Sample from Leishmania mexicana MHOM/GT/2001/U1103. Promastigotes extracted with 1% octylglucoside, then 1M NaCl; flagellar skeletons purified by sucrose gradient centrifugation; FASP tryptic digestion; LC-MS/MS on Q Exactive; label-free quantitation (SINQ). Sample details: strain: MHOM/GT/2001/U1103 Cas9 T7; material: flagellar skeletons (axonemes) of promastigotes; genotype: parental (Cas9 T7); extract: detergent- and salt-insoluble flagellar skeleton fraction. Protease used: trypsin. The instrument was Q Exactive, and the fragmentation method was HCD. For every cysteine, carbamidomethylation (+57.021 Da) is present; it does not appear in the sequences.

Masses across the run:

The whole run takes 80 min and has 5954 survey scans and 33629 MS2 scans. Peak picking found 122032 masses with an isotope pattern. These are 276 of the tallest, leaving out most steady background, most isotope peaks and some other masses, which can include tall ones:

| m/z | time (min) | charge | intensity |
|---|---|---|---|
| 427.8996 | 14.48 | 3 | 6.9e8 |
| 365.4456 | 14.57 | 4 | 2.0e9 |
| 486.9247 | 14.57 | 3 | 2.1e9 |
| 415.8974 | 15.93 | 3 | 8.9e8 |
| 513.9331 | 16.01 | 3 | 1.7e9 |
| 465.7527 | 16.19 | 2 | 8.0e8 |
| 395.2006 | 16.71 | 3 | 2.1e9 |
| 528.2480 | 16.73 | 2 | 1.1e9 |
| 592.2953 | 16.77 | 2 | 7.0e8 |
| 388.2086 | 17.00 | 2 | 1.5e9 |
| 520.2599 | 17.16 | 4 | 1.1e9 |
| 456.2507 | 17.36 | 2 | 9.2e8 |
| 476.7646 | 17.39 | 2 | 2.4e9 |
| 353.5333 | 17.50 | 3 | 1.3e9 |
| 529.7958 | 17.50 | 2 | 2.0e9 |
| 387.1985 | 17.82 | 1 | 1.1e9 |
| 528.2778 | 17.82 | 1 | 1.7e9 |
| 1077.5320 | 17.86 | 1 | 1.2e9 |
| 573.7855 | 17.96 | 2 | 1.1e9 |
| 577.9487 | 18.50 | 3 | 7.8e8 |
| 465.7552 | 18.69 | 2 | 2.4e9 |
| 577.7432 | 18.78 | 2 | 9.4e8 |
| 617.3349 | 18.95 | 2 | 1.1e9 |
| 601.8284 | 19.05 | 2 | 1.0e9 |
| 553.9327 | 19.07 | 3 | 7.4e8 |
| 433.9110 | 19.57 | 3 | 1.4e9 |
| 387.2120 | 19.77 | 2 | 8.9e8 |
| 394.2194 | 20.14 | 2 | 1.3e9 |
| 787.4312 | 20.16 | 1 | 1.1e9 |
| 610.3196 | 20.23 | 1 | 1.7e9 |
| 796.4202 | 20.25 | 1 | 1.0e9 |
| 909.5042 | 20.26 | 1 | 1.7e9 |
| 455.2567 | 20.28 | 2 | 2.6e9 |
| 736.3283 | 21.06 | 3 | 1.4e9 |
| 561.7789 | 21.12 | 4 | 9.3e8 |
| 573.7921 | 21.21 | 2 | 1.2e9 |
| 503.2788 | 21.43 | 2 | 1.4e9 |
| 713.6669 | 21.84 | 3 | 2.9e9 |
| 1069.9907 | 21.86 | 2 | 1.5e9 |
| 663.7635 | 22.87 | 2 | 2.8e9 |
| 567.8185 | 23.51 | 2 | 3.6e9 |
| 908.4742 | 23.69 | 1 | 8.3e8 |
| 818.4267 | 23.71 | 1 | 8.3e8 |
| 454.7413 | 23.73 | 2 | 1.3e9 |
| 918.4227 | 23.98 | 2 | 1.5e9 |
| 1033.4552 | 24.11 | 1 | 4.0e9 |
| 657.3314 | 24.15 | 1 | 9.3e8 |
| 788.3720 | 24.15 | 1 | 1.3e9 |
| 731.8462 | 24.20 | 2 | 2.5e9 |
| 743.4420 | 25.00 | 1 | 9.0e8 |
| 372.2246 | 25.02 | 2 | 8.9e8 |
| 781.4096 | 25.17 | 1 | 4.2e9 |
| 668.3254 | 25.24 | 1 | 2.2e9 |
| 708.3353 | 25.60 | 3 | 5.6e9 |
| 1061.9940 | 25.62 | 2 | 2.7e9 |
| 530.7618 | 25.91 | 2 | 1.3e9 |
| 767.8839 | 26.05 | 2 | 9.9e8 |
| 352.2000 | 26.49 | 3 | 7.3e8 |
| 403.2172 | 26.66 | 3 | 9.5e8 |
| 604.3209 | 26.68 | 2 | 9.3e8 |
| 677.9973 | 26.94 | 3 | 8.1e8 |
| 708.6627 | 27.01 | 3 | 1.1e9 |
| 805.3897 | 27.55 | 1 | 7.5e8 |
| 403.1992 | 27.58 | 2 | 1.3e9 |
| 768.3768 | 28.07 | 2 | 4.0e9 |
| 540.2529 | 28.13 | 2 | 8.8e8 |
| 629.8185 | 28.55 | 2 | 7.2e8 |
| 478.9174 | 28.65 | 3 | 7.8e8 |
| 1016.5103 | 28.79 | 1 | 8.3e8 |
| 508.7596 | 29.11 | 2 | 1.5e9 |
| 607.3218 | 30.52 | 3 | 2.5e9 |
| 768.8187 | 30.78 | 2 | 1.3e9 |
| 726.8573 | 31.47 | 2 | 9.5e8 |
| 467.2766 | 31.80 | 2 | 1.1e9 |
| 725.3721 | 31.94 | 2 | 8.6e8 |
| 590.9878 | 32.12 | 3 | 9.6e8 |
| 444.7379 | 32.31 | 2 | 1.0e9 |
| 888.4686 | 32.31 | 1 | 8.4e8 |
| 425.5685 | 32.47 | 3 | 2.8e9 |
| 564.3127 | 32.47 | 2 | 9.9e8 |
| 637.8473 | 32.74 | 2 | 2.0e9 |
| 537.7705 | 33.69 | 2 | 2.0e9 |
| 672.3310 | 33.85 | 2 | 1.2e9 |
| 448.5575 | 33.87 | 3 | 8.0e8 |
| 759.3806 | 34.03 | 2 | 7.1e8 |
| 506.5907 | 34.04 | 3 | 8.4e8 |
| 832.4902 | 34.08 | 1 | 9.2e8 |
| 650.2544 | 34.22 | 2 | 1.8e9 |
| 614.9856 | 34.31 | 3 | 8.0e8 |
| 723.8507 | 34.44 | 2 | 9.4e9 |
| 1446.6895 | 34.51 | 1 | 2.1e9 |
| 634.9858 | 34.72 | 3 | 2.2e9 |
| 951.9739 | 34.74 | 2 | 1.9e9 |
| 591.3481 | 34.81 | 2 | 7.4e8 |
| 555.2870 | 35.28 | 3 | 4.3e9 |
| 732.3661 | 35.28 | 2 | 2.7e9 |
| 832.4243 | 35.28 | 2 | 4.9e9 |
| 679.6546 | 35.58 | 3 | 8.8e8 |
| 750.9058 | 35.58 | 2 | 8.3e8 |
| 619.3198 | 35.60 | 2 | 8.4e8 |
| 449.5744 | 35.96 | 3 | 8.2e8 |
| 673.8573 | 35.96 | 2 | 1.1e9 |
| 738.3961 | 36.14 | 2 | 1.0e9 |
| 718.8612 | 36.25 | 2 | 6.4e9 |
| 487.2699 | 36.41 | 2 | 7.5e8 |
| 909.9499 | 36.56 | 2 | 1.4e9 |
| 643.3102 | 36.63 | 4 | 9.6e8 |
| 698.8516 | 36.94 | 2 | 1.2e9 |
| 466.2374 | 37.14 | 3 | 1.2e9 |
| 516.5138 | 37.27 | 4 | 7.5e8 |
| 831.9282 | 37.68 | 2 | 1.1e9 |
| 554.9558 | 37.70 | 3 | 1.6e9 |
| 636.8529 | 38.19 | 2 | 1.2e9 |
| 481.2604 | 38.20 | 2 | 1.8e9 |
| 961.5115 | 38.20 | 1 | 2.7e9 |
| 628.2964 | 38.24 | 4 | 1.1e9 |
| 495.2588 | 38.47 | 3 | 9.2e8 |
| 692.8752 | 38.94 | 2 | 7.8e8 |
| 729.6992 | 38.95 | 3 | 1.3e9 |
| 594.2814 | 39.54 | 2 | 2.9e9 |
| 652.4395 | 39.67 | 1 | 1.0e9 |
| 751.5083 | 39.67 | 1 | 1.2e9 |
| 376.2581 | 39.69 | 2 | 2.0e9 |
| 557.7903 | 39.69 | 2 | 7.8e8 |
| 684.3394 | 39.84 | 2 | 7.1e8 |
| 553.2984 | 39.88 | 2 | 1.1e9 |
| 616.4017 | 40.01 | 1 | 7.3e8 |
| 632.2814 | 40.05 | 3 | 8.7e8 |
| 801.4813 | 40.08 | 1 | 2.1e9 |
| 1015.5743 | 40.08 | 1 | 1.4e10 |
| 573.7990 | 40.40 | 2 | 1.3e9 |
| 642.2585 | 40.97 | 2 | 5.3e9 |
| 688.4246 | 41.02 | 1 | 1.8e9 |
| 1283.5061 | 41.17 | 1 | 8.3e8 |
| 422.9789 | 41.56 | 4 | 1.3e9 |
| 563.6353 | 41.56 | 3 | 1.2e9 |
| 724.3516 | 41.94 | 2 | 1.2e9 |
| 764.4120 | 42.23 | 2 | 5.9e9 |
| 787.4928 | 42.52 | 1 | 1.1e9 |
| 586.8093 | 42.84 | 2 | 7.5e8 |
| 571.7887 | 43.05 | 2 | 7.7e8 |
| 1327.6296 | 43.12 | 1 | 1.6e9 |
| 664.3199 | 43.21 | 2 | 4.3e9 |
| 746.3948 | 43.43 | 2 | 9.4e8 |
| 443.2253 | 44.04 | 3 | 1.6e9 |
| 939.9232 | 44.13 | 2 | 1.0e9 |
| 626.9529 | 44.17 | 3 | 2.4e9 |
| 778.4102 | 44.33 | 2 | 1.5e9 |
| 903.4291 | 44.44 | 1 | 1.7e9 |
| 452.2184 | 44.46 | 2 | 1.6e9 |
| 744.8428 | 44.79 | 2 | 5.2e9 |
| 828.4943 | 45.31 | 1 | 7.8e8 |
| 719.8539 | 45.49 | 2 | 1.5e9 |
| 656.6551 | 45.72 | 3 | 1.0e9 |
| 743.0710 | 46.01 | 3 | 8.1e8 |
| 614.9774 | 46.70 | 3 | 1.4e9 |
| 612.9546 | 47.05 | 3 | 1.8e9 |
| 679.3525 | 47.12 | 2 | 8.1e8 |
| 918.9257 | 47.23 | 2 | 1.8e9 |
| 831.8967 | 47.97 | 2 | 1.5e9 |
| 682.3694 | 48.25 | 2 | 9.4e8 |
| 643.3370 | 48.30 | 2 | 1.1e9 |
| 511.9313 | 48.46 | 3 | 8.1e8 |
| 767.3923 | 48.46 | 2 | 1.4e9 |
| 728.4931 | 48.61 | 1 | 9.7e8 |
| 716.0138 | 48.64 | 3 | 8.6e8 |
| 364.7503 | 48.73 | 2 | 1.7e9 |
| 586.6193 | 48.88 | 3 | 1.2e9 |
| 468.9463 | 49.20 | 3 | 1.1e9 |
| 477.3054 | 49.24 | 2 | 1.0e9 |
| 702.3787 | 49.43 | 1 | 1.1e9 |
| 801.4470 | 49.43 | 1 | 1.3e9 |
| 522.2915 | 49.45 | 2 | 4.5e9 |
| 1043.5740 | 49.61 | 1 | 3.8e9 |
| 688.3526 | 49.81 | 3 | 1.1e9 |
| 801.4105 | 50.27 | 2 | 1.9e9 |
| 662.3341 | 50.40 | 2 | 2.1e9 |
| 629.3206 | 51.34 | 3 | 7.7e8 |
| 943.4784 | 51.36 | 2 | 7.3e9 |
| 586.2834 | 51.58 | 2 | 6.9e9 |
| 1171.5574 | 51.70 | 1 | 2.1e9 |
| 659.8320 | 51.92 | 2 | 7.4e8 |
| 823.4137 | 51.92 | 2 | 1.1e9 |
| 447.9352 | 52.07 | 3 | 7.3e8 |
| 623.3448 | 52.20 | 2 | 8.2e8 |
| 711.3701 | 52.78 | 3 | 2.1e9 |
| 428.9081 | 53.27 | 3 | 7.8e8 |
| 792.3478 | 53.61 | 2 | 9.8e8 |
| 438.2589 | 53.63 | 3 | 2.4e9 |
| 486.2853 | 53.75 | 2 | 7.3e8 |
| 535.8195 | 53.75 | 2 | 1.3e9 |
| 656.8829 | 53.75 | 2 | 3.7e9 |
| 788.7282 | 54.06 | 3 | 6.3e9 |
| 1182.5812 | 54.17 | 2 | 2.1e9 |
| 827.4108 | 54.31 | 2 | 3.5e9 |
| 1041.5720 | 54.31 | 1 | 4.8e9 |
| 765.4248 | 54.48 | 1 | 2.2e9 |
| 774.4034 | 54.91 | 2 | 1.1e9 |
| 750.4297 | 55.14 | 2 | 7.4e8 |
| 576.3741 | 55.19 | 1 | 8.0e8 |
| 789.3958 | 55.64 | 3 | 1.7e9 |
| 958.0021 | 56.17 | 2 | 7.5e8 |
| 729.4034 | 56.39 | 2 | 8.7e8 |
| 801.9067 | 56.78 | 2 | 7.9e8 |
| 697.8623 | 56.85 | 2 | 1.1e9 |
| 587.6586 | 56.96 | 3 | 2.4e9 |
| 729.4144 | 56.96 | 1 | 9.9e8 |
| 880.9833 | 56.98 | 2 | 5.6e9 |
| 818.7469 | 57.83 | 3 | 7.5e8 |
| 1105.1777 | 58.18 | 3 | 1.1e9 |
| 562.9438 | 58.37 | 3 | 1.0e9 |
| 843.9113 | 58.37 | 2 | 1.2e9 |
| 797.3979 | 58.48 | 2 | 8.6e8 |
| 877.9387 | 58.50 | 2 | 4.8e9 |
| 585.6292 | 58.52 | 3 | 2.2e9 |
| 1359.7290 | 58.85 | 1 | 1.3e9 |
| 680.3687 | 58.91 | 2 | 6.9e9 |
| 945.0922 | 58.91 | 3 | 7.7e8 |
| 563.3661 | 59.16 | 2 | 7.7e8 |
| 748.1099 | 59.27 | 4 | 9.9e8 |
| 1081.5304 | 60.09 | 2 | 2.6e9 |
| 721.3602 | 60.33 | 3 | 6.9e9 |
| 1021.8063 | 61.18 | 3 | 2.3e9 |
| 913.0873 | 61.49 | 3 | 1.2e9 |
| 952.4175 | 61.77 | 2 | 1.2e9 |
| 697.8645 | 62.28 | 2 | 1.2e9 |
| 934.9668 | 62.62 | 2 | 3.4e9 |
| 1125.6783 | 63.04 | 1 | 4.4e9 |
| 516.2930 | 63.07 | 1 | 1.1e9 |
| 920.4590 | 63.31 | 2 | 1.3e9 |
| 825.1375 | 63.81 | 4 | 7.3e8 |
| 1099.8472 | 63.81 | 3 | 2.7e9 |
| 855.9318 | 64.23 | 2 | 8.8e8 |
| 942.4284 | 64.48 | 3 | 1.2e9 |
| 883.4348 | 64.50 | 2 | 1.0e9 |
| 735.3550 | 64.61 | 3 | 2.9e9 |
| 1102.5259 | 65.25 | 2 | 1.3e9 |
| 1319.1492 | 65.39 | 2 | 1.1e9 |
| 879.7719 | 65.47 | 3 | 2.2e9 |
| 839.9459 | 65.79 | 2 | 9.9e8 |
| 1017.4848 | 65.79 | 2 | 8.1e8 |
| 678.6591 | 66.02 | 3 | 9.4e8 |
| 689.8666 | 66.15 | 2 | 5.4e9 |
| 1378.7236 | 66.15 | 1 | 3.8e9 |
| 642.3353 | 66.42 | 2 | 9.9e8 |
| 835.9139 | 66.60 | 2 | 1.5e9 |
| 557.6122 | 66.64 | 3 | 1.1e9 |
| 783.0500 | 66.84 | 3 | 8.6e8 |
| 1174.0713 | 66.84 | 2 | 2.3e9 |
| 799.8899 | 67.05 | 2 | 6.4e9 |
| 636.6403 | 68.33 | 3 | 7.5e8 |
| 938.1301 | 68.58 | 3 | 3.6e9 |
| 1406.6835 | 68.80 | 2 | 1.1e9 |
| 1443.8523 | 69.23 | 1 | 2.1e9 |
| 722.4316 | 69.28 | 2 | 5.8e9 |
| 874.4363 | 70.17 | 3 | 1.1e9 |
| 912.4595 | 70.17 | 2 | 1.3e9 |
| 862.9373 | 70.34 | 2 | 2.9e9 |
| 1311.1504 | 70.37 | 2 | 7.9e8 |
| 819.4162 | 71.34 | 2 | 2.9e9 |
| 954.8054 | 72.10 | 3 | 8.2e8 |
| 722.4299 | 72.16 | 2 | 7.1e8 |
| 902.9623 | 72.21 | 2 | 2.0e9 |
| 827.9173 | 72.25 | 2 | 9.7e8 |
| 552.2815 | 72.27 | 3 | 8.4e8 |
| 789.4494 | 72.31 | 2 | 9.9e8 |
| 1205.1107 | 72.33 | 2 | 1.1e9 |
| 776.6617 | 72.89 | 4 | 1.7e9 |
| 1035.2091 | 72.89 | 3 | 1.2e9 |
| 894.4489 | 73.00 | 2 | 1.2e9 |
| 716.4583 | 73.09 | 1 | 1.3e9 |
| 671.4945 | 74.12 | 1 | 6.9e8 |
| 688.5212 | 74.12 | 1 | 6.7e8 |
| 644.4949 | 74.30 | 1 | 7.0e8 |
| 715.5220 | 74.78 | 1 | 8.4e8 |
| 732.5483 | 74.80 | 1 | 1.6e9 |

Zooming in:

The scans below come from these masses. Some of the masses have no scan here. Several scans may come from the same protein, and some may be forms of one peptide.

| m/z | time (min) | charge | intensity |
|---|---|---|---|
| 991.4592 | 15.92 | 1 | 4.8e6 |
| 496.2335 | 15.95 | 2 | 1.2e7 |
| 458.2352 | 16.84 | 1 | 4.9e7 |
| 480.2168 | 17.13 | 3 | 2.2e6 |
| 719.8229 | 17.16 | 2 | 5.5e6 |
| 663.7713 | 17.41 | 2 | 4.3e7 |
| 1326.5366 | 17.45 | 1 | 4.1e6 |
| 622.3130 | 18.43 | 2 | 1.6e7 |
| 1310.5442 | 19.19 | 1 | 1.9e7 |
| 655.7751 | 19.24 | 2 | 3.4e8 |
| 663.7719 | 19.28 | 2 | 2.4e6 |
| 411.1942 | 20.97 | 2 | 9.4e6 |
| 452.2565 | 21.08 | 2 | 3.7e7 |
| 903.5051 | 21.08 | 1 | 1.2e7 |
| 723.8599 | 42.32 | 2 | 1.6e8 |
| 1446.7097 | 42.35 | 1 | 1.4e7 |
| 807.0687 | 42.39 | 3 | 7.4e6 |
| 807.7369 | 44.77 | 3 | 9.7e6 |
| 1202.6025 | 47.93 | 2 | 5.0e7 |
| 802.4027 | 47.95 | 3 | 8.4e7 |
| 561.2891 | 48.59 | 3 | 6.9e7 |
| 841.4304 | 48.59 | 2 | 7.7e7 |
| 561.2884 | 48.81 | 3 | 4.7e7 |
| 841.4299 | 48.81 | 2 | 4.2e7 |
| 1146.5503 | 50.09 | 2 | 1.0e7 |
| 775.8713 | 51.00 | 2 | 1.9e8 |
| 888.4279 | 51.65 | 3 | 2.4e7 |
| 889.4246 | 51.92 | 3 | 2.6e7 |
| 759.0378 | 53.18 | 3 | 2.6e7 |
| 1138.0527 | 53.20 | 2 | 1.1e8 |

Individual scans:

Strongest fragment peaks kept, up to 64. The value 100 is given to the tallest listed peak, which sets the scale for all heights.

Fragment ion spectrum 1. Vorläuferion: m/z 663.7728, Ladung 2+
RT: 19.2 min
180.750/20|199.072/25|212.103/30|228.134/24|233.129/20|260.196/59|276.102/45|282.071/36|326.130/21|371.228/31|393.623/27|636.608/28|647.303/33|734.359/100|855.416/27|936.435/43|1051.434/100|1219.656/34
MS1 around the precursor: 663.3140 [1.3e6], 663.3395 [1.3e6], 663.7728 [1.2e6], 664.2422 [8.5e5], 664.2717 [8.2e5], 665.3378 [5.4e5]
Peptide: M[+15.9949]QDSDSEEEIK
Reliability: good, 90%
Interpreted peaks:
212.103,b2-64
260.196,y2
276.102,b2
371.228,y3-18
734.359,y6
1051.434,y9

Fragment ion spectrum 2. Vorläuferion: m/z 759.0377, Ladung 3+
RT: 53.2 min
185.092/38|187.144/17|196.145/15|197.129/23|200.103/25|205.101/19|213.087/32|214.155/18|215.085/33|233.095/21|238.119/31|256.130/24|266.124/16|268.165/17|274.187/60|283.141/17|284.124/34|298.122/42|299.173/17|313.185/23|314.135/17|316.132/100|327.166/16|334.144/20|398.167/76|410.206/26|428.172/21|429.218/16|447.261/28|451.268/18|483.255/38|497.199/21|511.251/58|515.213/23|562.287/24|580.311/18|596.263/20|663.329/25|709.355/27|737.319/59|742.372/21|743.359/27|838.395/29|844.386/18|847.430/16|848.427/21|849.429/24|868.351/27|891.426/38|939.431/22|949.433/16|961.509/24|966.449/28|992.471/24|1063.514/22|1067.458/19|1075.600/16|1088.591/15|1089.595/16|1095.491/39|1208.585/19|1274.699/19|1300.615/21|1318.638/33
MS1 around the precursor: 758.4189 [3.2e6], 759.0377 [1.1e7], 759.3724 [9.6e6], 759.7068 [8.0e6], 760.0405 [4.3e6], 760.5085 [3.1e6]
Peptide: MTTLPDANLPSAATMPTDNSVK
Reliability: good, 90%
Interpreted peaks:
205.101,a2
215.085,b2-18
233.095,b2
238.119,internal PSA-18
256.130,internal PSA
284.124,internal PDA
299.173,internal ANL
314.135,internal PTD
316.132,b3-18
327.166,internal PSAA
334.144,b3
398.167,internal PDAN
429.218,b4-18
447.261,y4
511.251,internal PDANL
515.213,internal PTDNS
562.287,y5
663.329,y6
742.372,y7-18
743.359,y7-17
844.386,b8
891.426,y8
992.471,y9
1063.514,y10
1300.615,y13-18
1318.638,y13

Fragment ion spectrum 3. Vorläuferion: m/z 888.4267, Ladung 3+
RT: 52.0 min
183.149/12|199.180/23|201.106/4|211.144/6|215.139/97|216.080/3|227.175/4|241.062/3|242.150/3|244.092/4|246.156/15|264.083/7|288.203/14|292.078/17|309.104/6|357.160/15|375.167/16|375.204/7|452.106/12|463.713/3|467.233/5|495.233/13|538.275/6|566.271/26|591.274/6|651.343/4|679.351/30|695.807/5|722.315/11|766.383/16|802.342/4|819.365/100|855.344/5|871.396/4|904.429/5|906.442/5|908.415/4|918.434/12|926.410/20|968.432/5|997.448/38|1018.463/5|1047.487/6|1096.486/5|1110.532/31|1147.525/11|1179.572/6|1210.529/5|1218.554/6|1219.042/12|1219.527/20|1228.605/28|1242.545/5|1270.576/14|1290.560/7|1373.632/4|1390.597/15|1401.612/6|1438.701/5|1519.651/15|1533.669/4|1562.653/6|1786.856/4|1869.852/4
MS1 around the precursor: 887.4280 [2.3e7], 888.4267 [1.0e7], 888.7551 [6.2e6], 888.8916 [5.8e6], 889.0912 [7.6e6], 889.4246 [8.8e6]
Peptide: ILPLCDRYVNEAGDEVPMTDEAR
Reliability: good, 90%
Interpreted peaks:
199.180,a2
227.175,b2
244.092,internal AGD
246.156,y2
591.274,y5
722.315,y6
802.342,y7-17
819.365,y7
918.434,y8
1047.487,y9
1210.529,y21-17^2
1219.042,y21^2
1219.527,y11
1290.560,y12

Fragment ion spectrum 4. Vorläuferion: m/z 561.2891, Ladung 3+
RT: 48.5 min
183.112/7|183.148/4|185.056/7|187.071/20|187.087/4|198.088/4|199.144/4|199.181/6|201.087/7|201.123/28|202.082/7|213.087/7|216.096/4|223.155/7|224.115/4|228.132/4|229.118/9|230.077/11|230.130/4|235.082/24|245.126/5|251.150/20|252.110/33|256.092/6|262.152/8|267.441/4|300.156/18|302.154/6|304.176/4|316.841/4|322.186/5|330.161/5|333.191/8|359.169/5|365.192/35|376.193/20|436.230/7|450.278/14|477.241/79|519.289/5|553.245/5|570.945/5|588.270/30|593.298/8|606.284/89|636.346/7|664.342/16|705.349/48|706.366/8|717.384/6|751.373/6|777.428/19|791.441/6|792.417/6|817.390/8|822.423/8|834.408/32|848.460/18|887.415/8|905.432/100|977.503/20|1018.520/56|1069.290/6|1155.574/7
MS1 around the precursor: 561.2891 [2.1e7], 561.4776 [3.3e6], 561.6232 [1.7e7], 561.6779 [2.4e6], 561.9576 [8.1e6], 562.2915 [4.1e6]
Peptide: ADLLNHLAEVETNSR
Reliability: firm, 99%
Interpreted peaks:
187.071,b2
198.088,internal TN-18
201.087,internal AE
201.123,internal DL-28
202.082,internal NS
216.096,internal TN
223.155,internal HL-28
224.115,internal NH-28
229.118,internal DL
245.126,y2-17
251.150,internal HL
252.110,internal NH
262.152,y2
300.156,b3
322.186,internal HLA
359.169,y3-17
365.192,internal LNH
376.193,y3
436.230,internal NHLA
477.241,y4
588.270,y5-18
606.284,y5
636.346,a6
664.342,b6
705.349,y6
777.428,b7
848.460,b8
887.415,y8-18
905.432,y8
977.503,b9
1018.520,y9
1155.574,y10

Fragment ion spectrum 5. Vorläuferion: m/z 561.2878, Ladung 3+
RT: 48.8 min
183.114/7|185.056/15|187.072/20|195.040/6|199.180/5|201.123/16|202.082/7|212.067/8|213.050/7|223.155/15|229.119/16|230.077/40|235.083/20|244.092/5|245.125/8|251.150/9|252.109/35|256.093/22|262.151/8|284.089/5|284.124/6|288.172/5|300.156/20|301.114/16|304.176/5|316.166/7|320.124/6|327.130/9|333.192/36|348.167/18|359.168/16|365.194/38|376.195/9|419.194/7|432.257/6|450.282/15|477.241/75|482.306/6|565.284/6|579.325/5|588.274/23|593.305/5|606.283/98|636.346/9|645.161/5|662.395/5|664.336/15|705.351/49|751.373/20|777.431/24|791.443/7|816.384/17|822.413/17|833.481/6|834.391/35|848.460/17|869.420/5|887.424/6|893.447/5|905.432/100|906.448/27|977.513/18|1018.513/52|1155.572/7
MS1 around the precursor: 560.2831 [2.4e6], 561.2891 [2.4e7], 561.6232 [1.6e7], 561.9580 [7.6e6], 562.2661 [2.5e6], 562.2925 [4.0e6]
Same precursor as scan 4 and at about the same time. Shared peaks include that scan's y2, y3, y4, y5, y6, y8, y9 and y10.
Peptide: ADLLNHLAEVETNSR
Reliability: firm, 99%
Interpreted peaks:
187.072,b2
201.123,internal DL-28
202.082,internal NS
223.155,internal HL-28
229.119,internal DL
245.125,y2-17
251.150,internal HL
252.109,internal NH
262.151,y2
300.156,b3
359.168,y3-17
365.194,internal LNH
376.195,y3
477.241,y4
588.274,y5-18
606.283,y5
636.346,a6
664.336,b6
705.351,y6
777.431,b7
816.384,y7-18
834.391,y7
848.460,b8
887.424,y8-18
905.432,y8
977.513,b9
1018.513,y9
1155.572,y10

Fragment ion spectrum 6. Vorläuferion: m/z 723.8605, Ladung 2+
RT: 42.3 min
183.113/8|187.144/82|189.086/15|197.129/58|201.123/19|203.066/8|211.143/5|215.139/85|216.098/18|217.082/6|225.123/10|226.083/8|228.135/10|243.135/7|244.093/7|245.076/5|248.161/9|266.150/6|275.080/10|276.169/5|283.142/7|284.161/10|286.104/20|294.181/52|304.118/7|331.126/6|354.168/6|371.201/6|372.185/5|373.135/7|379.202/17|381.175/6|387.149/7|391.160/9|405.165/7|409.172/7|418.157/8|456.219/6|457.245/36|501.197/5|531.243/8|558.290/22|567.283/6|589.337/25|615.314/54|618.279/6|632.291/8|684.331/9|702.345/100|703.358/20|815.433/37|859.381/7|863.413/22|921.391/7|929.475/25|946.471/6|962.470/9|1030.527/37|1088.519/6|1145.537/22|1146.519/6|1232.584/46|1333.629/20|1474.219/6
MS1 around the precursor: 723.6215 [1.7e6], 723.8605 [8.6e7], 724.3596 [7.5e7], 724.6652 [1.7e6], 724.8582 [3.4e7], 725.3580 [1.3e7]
Peptide: ITSDTNLSGTYFK
Reliability: firm, 99%
Interpreted peaks:
183.113,internal LS-18
187.144,a2
189.086,internal TS
197.129,b2-18
201.123,internal LS
203.066,internal SD
215.139,b2
216.098,internal TN
217.082,internal DT
228.135,internal NL
276.169,y2-18
284.161,b3-18
294.181,y2
331.126,internal DTN
405.165,internal TSDT
409.172,internal SGTY
418.157,internal SDTN
457.245,y3
558.290,y4
615.314,y5
632.291,b6
684.331,y6-18
702.345,y6
815.433,y7
929.475,y8
1030.527,y9
1145.537,y10
1232.584,y11
1333.629,y12

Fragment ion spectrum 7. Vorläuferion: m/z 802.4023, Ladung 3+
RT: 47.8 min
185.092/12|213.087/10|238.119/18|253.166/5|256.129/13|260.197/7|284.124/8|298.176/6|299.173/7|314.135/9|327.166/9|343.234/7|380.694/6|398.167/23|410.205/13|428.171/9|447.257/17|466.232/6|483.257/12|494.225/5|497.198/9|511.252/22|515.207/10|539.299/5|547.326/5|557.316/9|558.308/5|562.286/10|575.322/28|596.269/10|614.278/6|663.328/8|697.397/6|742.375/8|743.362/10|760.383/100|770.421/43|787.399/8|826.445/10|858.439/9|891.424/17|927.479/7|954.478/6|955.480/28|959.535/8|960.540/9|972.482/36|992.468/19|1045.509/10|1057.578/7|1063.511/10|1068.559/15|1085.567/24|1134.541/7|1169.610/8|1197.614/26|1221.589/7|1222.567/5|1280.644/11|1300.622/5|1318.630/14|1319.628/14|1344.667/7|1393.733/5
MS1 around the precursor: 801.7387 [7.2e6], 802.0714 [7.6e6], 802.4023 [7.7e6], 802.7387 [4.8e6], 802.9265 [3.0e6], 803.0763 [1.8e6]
Peptide: KMTTLPDANLPSAATMPTDNSVK with an M+2 precursor
Reliability: firm, 99%
Interpreted peaks:
185.092,internal PS
213.087,internal PD
238.119,internal PSA-18
256.129,internal PSA
284.124,internal PDA
298.176,internal LPS
299.173,internal ANL
314.135,internal PTD
327.166,internal PSAA
380.694,y7^2
398.167,internal PDAN
447.257,y4
511.252,internal PDANL
515.207,internal PTDNS
547.326,a5
557.316,b5-18
562.286,y5
575.322,b5
614.278,internal PTDNSV
663.328,y6
742.375,y7-18
743.362,y7-17
760.383,y7
787.399,b7
858.439,b8
891.424,y8
954.478,b9-18
955.480,b9-18 isotope
972.482,b9
992.468,y9
1045.509,y10-18
1063.511,y10
1085.567,b10
1134.541,y11
1221.589,y12
1300.622,y13-18
1318.630,y13
1319.628,y13 isotope

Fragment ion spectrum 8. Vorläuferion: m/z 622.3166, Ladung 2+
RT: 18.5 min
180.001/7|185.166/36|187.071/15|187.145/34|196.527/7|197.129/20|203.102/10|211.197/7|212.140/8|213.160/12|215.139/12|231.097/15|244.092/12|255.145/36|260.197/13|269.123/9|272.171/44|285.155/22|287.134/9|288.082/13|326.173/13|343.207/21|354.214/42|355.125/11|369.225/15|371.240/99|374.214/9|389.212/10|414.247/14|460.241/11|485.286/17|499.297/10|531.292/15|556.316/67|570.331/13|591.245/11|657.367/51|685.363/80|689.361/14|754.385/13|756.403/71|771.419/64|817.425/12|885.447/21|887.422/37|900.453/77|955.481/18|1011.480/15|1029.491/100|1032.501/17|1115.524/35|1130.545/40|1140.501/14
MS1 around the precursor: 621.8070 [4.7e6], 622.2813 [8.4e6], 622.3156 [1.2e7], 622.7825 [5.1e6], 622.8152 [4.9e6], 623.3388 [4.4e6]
Peptide: LTEENSAQPVR
Reliability: firm, 99%
Interpreted peaks:
187.145,a2
197.129,b2-18
203.102,internal TE-28
215.139,b2
231.097,internal TE
269.123,internal SAQ-18
287.134,internal SAQ
326.173,b3-18
354.214,y3-17
371.240,y3
499.297,y4
570.331,y5
657.367,y6
754.385,y7-17
771.419,y7
900.453,y8
1011.480,y9-18
1029.491,y9
1130.545,y10
Probably mixed in: ADGDEAEAAAAPR, charge 2, m/z 622.28; its peaks: b2 187.071, b3 244.092, y2 272.171, y3 343.207, y4 414.247, y5 485.286, y6 556.316, y7 685.363, y8 756.403, y9 885.447

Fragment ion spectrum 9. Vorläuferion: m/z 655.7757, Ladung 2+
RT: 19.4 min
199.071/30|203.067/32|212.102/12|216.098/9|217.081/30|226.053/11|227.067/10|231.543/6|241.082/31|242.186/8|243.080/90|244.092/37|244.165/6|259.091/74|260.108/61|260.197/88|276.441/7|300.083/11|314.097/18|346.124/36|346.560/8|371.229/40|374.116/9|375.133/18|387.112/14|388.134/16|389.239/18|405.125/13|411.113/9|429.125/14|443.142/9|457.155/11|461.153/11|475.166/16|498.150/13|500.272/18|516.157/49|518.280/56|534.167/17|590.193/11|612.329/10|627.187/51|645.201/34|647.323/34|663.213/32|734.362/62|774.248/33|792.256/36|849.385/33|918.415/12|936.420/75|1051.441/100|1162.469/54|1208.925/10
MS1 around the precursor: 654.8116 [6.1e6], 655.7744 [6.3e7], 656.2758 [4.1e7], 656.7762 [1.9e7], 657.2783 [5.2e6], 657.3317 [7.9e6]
Compared with scan 1, this peptide measures about 15.99 Da lighter. Shared peaks include scan 1's y2, y6 and y9. Moved by the same mass: scan 1's b2 to 260.108.
Peptide: MQDSDSEEEIK
Reliability: firm, 99%
Interpreted peaks:
199.071,internal SE-18
203.067,internal DS
216.098,internal QD-28
217.081,internal SE
241.082,internal EE-18
242.186,y2-18
243.080,b2-17
244.092,internal QD
259.091,internal EE
260.108,b2
260.197,y2
346.124,internal SEE
371.229,y3-18
375.133,b3
388.134,internal EEE
389.239,y3
405.125,internal DSDS
461.153,internal DSEE
475.166,internal SEEE
500.272,y4-18
518.280,y4
647.323,y5
734.362,y6
849.385,y7
918.415,y8-18
936.420,y8
1051.441,y9
1162.469,y10-17

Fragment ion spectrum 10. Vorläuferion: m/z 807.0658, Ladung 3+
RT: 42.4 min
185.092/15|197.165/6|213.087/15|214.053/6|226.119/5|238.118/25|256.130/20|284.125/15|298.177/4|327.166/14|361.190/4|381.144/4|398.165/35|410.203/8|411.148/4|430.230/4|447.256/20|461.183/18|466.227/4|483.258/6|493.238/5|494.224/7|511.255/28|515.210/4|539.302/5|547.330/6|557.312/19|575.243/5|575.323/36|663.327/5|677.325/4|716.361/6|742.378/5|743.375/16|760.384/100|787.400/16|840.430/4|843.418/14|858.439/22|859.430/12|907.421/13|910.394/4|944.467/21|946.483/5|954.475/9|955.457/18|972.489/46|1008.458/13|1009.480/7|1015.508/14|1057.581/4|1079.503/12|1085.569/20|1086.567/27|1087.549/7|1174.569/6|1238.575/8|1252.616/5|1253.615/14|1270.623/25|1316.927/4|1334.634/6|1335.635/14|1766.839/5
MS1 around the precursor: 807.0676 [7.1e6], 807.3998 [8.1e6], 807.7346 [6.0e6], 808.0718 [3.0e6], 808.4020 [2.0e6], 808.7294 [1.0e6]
Peptide: KMTTLPDANLPSAATM[+15.9949]PTDNSVK
Reliability: firm, 99%
Interpreted peaks:
185.092,internal PS
213.087,internal PD
238.118,internal PSA-18
256.130,internal PSA
284.125,internal PDA
298.177,internal LPS
327.166,internal PSAA
361.190,b3
398.165,internal PDAN
430.230,y4-17
447.256,y4
511.255,internal PDANL
515.210,internal PTDNS
547.330,a5
557.312,b5-18
575.323,b5
663.327,y6
742.378,y7-18
760.384,y7
787.400,b7
840.430,b8-18
843.418,y8-64
858.439,b8
907.421,y8
944.467,y9-64
954.475,b9-18
955.457,b9-17
972.489,b9
1008.458,y9
1015.508,y10-64
1079.503,y10
1085.569,b10
1086.567,b10 isotope
1252.616,b12-17
1270.623,y13-64
1334.634,y13

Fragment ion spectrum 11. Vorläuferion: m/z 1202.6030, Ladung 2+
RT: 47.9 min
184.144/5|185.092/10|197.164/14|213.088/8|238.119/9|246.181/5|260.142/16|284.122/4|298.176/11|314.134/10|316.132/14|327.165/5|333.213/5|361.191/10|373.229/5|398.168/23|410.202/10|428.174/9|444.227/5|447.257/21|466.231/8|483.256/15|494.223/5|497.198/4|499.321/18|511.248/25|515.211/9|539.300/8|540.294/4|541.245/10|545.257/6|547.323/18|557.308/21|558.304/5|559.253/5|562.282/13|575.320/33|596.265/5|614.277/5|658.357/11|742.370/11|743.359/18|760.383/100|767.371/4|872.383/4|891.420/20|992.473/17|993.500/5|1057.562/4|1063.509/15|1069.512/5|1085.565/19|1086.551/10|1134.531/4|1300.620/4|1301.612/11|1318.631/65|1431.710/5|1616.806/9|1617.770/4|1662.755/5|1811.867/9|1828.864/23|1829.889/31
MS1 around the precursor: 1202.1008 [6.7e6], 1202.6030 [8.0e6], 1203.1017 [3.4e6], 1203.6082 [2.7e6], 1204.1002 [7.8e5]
Peptide: KMTTLPDANLPSAATMPTDNSVK with an M+1 precursor
Reliability: firm, 99%
Interpreted peaks:
185.092,internal PS
213.088,internal PD
246.181,y2
260.142,b2
284.122,internal PDA
298.176,internal LPS
314.134,internal PTD
327.165,internal PSAA
333.213,y3
361.191,b3
398.168,internal PDAN
428.174,internal PTDN
444.227,b4-18
447.257,y4
511.248,internal PDANL
515.211,internal PTDNS
545.257,y5-17
547.323,a5
557.308,b5-18
559.253,internal PSAATM
562.282,y5
575.320,b5
614.277,internal PTDNSV
742.370,y7-18
743.359,y7-17
760.383,y7
891.420,y8
992.473,y9
1063.509,y10
1085.565,b10
1134.531,y11
1300.620,y13-18
1301.612,y13-17
1318.631,y13
1431.710,y14
1616.806,y16
1811.867,y18-17
1828.864,y18

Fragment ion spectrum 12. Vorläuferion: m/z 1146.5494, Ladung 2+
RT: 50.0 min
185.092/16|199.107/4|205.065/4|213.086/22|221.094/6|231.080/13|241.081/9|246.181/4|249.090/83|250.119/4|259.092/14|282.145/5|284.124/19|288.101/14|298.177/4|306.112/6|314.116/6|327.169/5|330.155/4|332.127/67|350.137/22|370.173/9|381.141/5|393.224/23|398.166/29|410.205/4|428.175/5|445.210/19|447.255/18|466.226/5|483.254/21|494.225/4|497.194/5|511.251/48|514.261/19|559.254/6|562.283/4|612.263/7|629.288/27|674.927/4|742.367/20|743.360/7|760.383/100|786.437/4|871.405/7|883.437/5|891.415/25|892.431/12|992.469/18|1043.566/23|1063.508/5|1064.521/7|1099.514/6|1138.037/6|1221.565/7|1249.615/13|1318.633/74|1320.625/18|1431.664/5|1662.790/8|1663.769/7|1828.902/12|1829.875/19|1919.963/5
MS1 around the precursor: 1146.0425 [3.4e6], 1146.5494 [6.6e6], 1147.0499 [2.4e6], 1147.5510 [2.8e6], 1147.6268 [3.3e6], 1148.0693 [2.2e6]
Peptide: M[+15.9949]TTLPDANLPSAATMPTDNSVK with an M+1 precursor
Reliability: good, 95%
Alternative assignments: M[+15.9949]TTLPDAN[+0.9840]LPSAATMPTDNSVK (speculative, 5%)
A deamidated peptide is hard to tell from a heavier isotope of the unmodified one.
Interpreted peaks, taking the likeliest candidate:
185.092,b2-64
199.107,internal PT
213.086,internal PD
221.094,a2
231.080,b2-18
246.181,y2
249.090,b2
284.124,internal PDA
298.177,internal LPS
327.169,internal PSAA
332.127,b3-18
350.137,b3
398.166,internal PDAN
428.175,internal PTDN
445.210,b4-18
447.255,y4
511.251,internal PDANL
559.254,internal PSAATM
562.283,y5
742.367,y7-18
743.360,y7-17
760.383,y7
891.415,y8
992.469,y9
1063.508,y10
1221.565,y12
1318.633,y13

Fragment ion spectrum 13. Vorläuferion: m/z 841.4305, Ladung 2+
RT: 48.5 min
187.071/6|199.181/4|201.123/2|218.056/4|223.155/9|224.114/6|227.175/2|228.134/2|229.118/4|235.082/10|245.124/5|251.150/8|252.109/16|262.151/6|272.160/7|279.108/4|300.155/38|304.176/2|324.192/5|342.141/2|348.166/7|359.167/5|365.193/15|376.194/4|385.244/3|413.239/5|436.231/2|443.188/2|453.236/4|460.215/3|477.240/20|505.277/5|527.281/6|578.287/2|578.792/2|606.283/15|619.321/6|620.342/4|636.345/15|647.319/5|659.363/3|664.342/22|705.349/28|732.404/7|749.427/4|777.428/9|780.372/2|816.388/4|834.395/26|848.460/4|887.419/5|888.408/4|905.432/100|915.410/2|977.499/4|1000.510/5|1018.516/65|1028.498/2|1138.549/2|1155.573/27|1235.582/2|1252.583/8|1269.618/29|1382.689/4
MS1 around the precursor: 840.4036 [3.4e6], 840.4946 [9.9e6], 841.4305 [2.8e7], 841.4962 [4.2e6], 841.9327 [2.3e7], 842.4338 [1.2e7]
Same neutral mass as scan 4, in a different charge state and at about the same time. Shared peaks include scan 4's y2, y3, y4, y5, y6, y8, y9 and y10.
Peptide: ADLLNHLAEVETNSR
Reliability: firm, 99%
Interpreted peaks:
187.071,b2
199.181,internal LL-28
201.123,internal DL-28
223.155,internal HL-28
224.114,internal NH-28
227.175,internal LL
228.134,internal LN
229.118,internal DL
245.124,y2-17
251.150,internal HL
252.109,internal NH
262.151,y2
272.160,a3
300.155,b3
359.167,y3-17
365.193,internal LNH
376.194,y3
385.244,a4
413.239,b4
436.231,internal NHLA
460.215,y4-17
477.240,y4
527.281,b5
578.287,y10^2
578.792,y10^2 isotope
606.283,y5
636.345,a6
647.319,b6-17
664.342,b6
705.349,y6
749.427,a7
777.428,b7
816.388,y7-18
834.395,y7
848.460,b8
887.419,y8-18
888.408,y8-17
905.432,y8
977.499,b9
1000.510,y9-18
1018.516,y9
1138.549,y10-17
1155.573,y10
1252.583,y11-17
1269.618,y11
1382.689,y12

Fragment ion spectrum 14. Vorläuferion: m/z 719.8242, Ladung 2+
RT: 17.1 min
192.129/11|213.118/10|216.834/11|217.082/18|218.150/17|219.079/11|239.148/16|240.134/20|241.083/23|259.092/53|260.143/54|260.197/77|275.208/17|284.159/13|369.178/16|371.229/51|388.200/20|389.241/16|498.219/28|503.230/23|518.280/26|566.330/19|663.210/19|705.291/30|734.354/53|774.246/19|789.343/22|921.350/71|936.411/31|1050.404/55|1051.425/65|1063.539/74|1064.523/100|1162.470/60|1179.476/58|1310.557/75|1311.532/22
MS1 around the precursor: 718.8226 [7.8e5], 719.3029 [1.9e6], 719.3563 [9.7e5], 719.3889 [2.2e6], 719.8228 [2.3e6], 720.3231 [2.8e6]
Relative to scan 9, this peptide measures about 128.10 Da heavier. Shared peaks include scan 9's y2, y3, y4, y6, y8 and y9. Shifted by that mass: scan 9's b2 to 388.200 (b3 here), b3 to 503.230 (b4 here).
Peptide: KMQDSDSEEEIK
Reliability: firm, 99%
Interpreted peaks:
217.082,internal SE
241.083,internal EE-18
259.092,internal EE
260.143,b2
260.197,y2
371.229,y3-18
388.200,b3
389.241,y3
503.230,b4
518.280,y4
705.291,b6
734.354,y6
921.350,b8
936.411,y8
1050.404,b9
1051.425,y9
1162.470,y10-17
1310.557,y11

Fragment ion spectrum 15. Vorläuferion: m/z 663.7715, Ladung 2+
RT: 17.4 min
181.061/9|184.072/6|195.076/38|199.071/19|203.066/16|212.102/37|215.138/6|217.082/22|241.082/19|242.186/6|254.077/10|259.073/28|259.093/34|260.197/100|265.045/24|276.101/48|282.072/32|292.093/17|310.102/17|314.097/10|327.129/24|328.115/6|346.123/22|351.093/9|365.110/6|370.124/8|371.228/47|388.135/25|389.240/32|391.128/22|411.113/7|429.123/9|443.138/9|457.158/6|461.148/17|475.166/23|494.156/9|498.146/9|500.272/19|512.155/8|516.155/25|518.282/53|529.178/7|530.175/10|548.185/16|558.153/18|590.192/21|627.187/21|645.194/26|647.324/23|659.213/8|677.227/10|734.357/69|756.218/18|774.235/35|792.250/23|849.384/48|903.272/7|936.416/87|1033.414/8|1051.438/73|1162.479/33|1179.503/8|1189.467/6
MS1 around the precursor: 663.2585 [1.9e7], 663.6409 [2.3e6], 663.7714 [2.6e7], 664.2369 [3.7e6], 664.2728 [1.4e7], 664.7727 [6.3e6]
Same precursor as scan 1, but 2 min earlier. The peaks in common include scan 1's b2, y2, y6 and y9.
Peptide: M[+15.9949]QDSDSEEEIK
Reliability: firm, 99%
Interpreted peaks:
199.071,internal SE-18
203.066,internal DS
212.102,b2-64
217.082,internal SE
241.082,internal EE-18
242.186,y2-18
259.073,b2-17
259.093,internal EE
260.197,y2
276.101,b2
327.129,b3-64
328.115,internal SEE-18
346.123,internal SEE
370.124,internal EEE-18
371.228,y3-18
388.135,internal EEE
389.240,y3
391.128,b3
461.148,internal DSEE
475.166,internal SEEE
500.272,y4-18
518.282,y4
647.324,y5
734.357,y6
849.384,y7
936.416,y8
1051.438,y9
1162.479,y10-17
1179.503,y10

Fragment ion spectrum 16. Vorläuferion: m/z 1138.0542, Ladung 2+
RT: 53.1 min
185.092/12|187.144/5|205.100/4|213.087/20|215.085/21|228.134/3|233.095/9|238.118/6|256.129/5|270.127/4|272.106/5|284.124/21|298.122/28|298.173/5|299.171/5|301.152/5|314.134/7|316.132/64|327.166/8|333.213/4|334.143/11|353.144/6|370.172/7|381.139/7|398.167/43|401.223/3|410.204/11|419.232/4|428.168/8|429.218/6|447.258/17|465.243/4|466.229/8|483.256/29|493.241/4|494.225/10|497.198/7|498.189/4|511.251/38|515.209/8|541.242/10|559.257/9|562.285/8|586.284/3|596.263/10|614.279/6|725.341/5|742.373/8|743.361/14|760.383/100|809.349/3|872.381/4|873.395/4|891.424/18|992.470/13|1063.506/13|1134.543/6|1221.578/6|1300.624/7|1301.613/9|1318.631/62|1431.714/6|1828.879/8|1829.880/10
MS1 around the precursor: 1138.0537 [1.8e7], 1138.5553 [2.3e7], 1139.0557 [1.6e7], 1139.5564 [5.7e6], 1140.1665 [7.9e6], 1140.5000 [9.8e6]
The same neutral mass as scan 2, at another charge and at about the same time. The peaks in common include scan 2's b2, b3, y4, y5, y8, y9, y10 and y13.
Peptide: MTTLPDANLPSAATMPTDNSVK
Reliability: firm, 99%
Interpreted peaks:
185.092,internal PS
205.100,a2
213.087,internal PD
215.085,b2-18
228.134,internal NL
233.095,b2
238.118,internal PSA-18
256.129,internal PSA
284.124,internal PDA
299.171,internal ANL
301.152,internal NSV
314.134,internal PTD
316.132,b3-18
327.166,internal PSAA
333.213,y3
334.143,b3
398.167,internal PDAN
429.218,b4-18
447.258,y4
511.251,internal PDANL
515.209,internal PTDNS
559.257,internal PSAATM
562.285,y5
614.279,internal PTDNSV
742.373,y7-18
743.361,y7-17
760.383,y7
891.424,y8
992.470,y9
1063.506,y10
1134.543,y11
1221.578,y12
1300.624,y13-18
1301.613,y13-17
1318.631,y13
1431.714,y14

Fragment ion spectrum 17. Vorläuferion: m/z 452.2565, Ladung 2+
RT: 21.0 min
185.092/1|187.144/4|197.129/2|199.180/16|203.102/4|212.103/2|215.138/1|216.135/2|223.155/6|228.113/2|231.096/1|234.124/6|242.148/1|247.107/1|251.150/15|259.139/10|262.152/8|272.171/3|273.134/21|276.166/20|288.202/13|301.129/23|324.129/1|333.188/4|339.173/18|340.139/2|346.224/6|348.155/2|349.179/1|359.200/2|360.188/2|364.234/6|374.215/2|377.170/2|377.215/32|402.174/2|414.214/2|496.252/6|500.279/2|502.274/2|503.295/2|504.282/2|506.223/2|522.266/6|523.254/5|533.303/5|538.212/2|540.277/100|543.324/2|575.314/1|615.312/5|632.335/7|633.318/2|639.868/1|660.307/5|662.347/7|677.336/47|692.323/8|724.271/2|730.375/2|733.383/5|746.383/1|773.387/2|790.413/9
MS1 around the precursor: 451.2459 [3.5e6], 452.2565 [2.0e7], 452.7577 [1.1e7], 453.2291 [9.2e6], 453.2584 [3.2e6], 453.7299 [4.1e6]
Peptide: LLHYTTR
Reliability: firm, 99%
Interpreted peaks:
185.092,internal TT-18
199.180,a2
203.102,internal TT
223.155,internal LH-28
251.150,internal LH
259.139,y2-17
273.134,internal HY-28
276.166,y2
301.129,internal HY
339.173,y5^2
346.224,b3-18
359.200,y3-18
360.188,y3-17
364.234,b3
377.215,y3
402.174,internal HYT
414.214,internal LHY
522.266,y4-18
523.254,y4-17
540.277,y4
660.307,y5-17
677.336,y5
773.387,y6-17
790.413,y6

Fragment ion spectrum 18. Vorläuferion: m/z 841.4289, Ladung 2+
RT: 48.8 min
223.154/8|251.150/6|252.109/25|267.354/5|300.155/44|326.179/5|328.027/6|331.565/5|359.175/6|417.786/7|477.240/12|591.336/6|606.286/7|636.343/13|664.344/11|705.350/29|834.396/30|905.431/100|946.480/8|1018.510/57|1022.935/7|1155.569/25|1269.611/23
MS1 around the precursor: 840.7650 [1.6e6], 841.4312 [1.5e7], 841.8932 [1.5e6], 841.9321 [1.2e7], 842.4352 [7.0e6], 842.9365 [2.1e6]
The same neutral mass as scan 5, in a different charge state and at about the same time. The peaks in common include that scan's b6, y4, y5, y6, y7, y8, y9 and y10.
Peptide: ADLLNHLAEVETNSR
Reliability: firm, 99%
Interpreted peaks:
223.154,internal HL-28
251.150,internal HL
252.109,internal NH
300.155,b3
477.240,y4
606.286,y5
636.343,a6
664.344,b6
705.350,y6
834.396,y7
905.431,y8
1018.510,y9
1155.569,y10
1269.611,y11

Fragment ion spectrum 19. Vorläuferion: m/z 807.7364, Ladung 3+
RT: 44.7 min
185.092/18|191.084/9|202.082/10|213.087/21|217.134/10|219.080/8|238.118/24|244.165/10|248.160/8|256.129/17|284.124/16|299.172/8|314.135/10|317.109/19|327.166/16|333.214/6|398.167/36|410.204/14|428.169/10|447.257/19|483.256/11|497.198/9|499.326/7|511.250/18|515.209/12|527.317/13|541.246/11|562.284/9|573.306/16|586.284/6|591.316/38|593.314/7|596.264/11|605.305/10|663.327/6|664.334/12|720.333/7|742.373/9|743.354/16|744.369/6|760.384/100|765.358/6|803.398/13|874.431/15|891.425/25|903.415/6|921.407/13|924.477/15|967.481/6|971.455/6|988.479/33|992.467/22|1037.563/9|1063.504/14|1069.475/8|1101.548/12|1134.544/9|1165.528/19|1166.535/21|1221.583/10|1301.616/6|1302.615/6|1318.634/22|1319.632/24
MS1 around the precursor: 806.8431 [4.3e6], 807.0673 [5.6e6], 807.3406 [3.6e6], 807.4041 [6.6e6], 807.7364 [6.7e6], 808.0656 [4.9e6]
Peptide: KM[+15.9949]TTLPDANLPSAATMPTDNSVK with an M+2 precursor
Reliability: firm, 99%
Interpreted peaks:
185.092,internal PS
202.082,internal NS
213.087,internal PD
238.118,internal PSA-18
256.129,internal PSA
284.124,internal PDA
299.172,internal ANL
314.135,internal PTD
317.109,internal DNS
327.166,internal PSAA
333.214,y3
398.167,internal PDAN
447.257,y4
511.250,internal PDANL
515.209,internal PTDNS
527.317,b5-64
562.284,y5
573.306,b5-18
591.316,b5
663.327,y6
664.334,y6 isotope
742.373,y7-18
743.354,y7-17
760.384,y7
803.398,b7
874.431,b8
891.425,y8
924.477,b9-64
971.455,b9-17
988.479,b9
992.467,y9
1037.563,b10-64
1063.504,y10
1101.548,b10
1134.544,y11
1221.583,y12
1301.616,y13-17
1302.615,y13-17 isotope
1318.634,y13
1319.632,y13 isotope

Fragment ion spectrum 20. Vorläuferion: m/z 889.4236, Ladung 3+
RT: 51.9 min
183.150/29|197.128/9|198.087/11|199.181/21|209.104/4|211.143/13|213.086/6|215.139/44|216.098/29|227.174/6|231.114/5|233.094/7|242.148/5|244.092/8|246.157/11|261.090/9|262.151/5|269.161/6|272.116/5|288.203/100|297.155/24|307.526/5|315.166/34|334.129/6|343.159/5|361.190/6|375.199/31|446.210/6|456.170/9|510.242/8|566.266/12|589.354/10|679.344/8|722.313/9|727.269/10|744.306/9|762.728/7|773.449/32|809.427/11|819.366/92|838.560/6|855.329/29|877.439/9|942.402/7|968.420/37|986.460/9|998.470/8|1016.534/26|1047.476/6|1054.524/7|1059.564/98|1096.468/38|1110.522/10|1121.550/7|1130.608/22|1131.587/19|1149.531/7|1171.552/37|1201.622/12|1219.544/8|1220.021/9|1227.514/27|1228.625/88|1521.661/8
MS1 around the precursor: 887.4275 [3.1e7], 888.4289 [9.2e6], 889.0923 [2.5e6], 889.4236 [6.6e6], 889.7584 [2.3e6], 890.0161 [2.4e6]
Peptide: ILPLCDRYVNEAGDEVPMTDEAR with an M+3 precursor
Reliability: good, 85%
Interpreted peaks:
199.181,a2
227.174,b2
246.157,y2
375.199,y3
722.313,y6
819.366,y7
1047.476,y9
1130.608,b9
1219.544,y11
Probably mixed in: MEEEAHQLQMPIPDQDKLEDLR, charge 3, m/z 889.09; its peaks: b2 261.090, y2 288.203, b6 727.269, y6 773.449, b7 855.329, b8 968.420, y8 1016.534, b9 1096.468, b10 1227.514, y10 1228.625

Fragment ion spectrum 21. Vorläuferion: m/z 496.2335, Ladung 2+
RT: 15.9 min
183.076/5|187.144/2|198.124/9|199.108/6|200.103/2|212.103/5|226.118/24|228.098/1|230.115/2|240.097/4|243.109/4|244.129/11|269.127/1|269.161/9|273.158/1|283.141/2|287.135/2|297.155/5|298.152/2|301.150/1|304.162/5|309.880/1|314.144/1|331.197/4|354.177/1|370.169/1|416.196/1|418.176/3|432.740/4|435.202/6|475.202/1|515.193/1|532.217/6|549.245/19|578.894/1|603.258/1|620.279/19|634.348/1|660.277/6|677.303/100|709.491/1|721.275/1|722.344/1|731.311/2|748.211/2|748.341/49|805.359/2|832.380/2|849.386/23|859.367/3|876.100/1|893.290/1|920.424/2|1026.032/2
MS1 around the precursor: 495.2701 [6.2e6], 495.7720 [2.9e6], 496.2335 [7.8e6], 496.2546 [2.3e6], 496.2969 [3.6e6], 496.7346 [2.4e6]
Peptide: AATAGANMER
Reliability: firm, 99%
Interpreted peaks:
200.103,internal AGA
212.103,internal TAG-18
226.118,b3-18
230.115,internal TAG
243.109,internal GAN
244.129,b3
287.135,y2-17
297.155,b4-18
301.150,internal ATAG
304.162,y2
314.144,internal AGAN
354.177,b5-18
416.196,y8-18^2
418.176,y3-17
435.202,y3
532.217,y4-17
549.245,y4
603.258,y5-17
620.279,y5
660.277,y6-17
677.303,y6
731.311,y7-17
748.341,y7
849.386,y8
920.424,y9

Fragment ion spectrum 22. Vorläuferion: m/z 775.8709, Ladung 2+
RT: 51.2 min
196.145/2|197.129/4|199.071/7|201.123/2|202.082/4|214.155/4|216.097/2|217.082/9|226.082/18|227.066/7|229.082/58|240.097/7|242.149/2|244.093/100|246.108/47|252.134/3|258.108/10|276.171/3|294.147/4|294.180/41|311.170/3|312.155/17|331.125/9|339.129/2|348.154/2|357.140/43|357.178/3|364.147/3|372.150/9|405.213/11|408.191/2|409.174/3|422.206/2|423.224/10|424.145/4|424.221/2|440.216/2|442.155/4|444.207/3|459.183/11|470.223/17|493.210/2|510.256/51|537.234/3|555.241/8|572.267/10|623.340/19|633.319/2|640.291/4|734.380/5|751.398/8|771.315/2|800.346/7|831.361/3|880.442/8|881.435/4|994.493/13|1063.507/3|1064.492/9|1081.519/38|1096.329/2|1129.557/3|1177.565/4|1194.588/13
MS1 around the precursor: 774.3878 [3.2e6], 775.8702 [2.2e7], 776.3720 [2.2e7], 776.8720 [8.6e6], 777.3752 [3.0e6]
Peptide: [+42.0106]-ADQLSNEQISEFK
Reliability: firm, 99%
Interpreted peaks:
199.071,internal SE-18
201.123,internal LS
202.082,internal SN
214.155,internal QL-28
216.097,internal DQ-28
217.082,internal SE
229.082,b2
240.097,internal EQ-18
242.149,internal QL
244.093,internal DQ
258.108,internal EQ
276.171,y2-18
294.180,y2
331.125,internal SNE
339.129,b3-18
357.140,b3
357.178,internal DQL
364.147,internal SEF
372.150,internal NEQ
405.213,y3-18
423.224,y3
444.207,internal DQLS
459.183,internal SNEQ
470.223,b4
510.256,y4
623.340,y5
734.380,y6-17
751.398,y6
800.346,b7
880.442,y7
994.493,y8
1063.507,y9-18
1064.492,y9-17
1081.519,y9
1177.565,y10-17
1194.588,y10

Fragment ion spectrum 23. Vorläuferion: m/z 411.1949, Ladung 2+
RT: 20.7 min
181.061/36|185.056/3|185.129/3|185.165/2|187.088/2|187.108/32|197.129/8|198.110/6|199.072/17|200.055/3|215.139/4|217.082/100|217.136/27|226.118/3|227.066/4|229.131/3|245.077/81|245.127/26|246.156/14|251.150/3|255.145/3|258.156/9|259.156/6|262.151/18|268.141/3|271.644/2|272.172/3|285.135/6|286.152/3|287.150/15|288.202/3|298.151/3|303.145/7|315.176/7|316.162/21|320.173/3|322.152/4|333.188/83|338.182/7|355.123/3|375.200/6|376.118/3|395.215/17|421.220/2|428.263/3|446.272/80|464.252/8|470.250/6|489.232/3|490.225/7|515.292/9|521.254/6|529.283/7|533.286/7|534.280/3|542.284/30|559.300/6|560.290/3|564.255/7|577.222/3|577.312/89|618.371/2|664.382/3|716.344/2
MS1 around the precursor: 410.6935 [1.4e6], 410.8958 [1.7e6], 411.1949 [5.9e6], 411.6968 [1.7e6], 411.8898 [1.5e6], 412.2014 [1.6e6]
Peptide: DEMIASR
Reliability: firm, 99%
Interpreted peaks:
185.129,internal IA
217.082,a2
227.066,b2-18
245.077,b2
245.127,y2-17
262.151,y2
315.176,y3-18
316.162,y3-17
333.188,y3
376.118,b3
428.263,y4-18
446.272,y4
559.300,y5-18
560.290,y5-17
577.312,y5

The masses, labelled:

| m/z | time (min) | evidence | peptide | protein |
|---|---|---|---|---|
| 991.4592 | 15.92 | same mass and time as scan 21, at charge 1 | AATAGANMER | Uncharacterized protein (E9AWK5) |
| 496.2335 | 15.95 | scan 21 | AATAGANMER | Uncharacterized protein (E9AWK5) |
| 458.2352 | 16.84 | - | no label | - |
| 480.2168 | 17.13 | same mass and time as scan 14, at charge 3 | KMQDSDSEEEIK | Calmodulin (E9AMU3) |
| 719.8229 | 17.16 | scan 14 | KMQDSDSEEEIK | Calmodulin (E9AMU3) |
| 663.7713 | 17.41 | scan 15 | M[+15.9949]QDSDSEEEIK | Calmodulin (E9AMU3) |
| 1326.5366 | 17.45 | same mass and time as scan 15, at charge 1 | M[+15.9949]QDSDSEEEIK | Calmodulin (E9AMU3) |
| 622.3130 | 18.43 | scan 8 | LTEENSAQPVR | Calcium-transporting ATPase (E9AL78) |
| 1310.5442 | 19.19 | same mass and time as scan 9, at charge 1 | MQDSDSEEEIK | Calmodulin (E9AMU3) |
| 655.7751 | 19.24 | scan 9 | MQDSDSEEEIK | Calmodulin (E9AMU3) |
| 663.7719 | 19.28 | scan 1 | M[+15.9949]QDSDSEEEIK | Calmodulin (E9AMU3) |
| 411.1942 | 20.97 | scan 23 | DEMIASR | Uncharacterized protein (E9AWK5) |
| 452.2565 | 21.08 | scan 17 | LLHYTTR | Uncharacterized protein (E9AWK5) |
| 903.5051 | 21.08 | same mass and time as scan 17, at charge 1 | LLHYTTR | Uncharacterized protein (E9AWK5) |
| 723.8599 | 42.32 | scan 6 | ITSDTNLSGTYFK | Uncharacterized protein (E9AWK5) |
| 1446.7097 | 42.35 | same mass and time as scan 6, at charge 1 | ITSDTNLSGTYFK | Uncharacterized protein (E9AWK5) |
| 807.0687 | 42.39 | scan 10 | KMTTLPDANLPSAATM[+15.9949]PTDNSVK | Uncharacterized protein (E9AWK5) |
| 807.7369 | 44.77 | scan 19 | KM[+15.9949]TTLPDANLPSAATMPTDNSVK with an M+2 precursor | Uncharacterized protein (E9AWK5) |
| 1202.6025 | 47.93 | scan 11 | KMTTLPDANLPSAATMPTDNSVK with an M+1 precursor | Uncharacterized protein (E9AWK5) |
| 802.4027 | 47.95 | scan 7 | KMTTLPDANLPSAATMPTDNSVK with an M+2 precursor | Uncharacterized protein (E9AWK5) |
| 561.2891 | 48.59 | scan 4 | ADLLNHLAEVETNSR | Uncharacterized protein (E9AWK5) |
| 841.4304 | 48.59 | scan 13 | ADLLNHLAEVETNSR | Uncharacterized protein (E9AWK5) |
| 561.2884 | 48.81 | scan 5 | ADLLNHLAEVETNSR | Uncharacterized protein (E9AWK5) |
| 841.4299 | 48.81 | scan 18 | ADLLNHLAEVETNSR | Uncharacterized protein (E9AWK5) |
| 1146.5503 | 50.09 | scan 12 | M[+15.9949]TTLPDANLPSAATMPTDNSVK with an M+1 precursor | Uncharacterized protein (E9AWK5) |
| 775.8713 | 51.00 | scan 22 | [+42.0106]-ADQLSNEQISEFK | Calmodulin (E9AMU3) |
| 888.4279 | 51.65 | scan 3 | ILPLCDRYVNEAGDEVPMTDEAR | Calcium-transporting ATPase (E9AL78) |
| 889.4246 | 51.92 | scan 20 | ILPLCDRYVNEAGDEVPMTDEAR with an M+3 precursor | Calcium-transporting ATPase (E9AL78) |
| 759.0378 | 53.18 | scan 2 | MTTLPDANLPSAATMPTDNSVK | Uncharacterized protein (E9AWK5) |
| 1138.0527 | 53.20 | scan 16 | MTTLPDANLPSAATMPTDNSVK | Uncharacterized protein (E9AWK5) |

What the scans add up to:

- Scans 1, 9, 14, 15 and 22: 3 peptides of Calmodulin (LMXM_09_0910, E9AMU3). These scans cover residues 2-14 and 76-87 of its 149 residues.
- Scans 2, 4, 5, 6, 7, 10, 11, 12, 13, 16, 17, 18, 19, 21 and 23: 7 peptides of Uncharacterized protein (LMXM_24_0160, E9AWK5). These scans cover residues 19-33, 38-60, 65-81 and 86-105 of its 289 residues.
- Scans 3, 8 and 20: 2 peptides of Calcium-transporting ATPase (LMXM_07_0650, E9AL78). These scans cover residues 208-218 and 587-609 of its 1119 residues.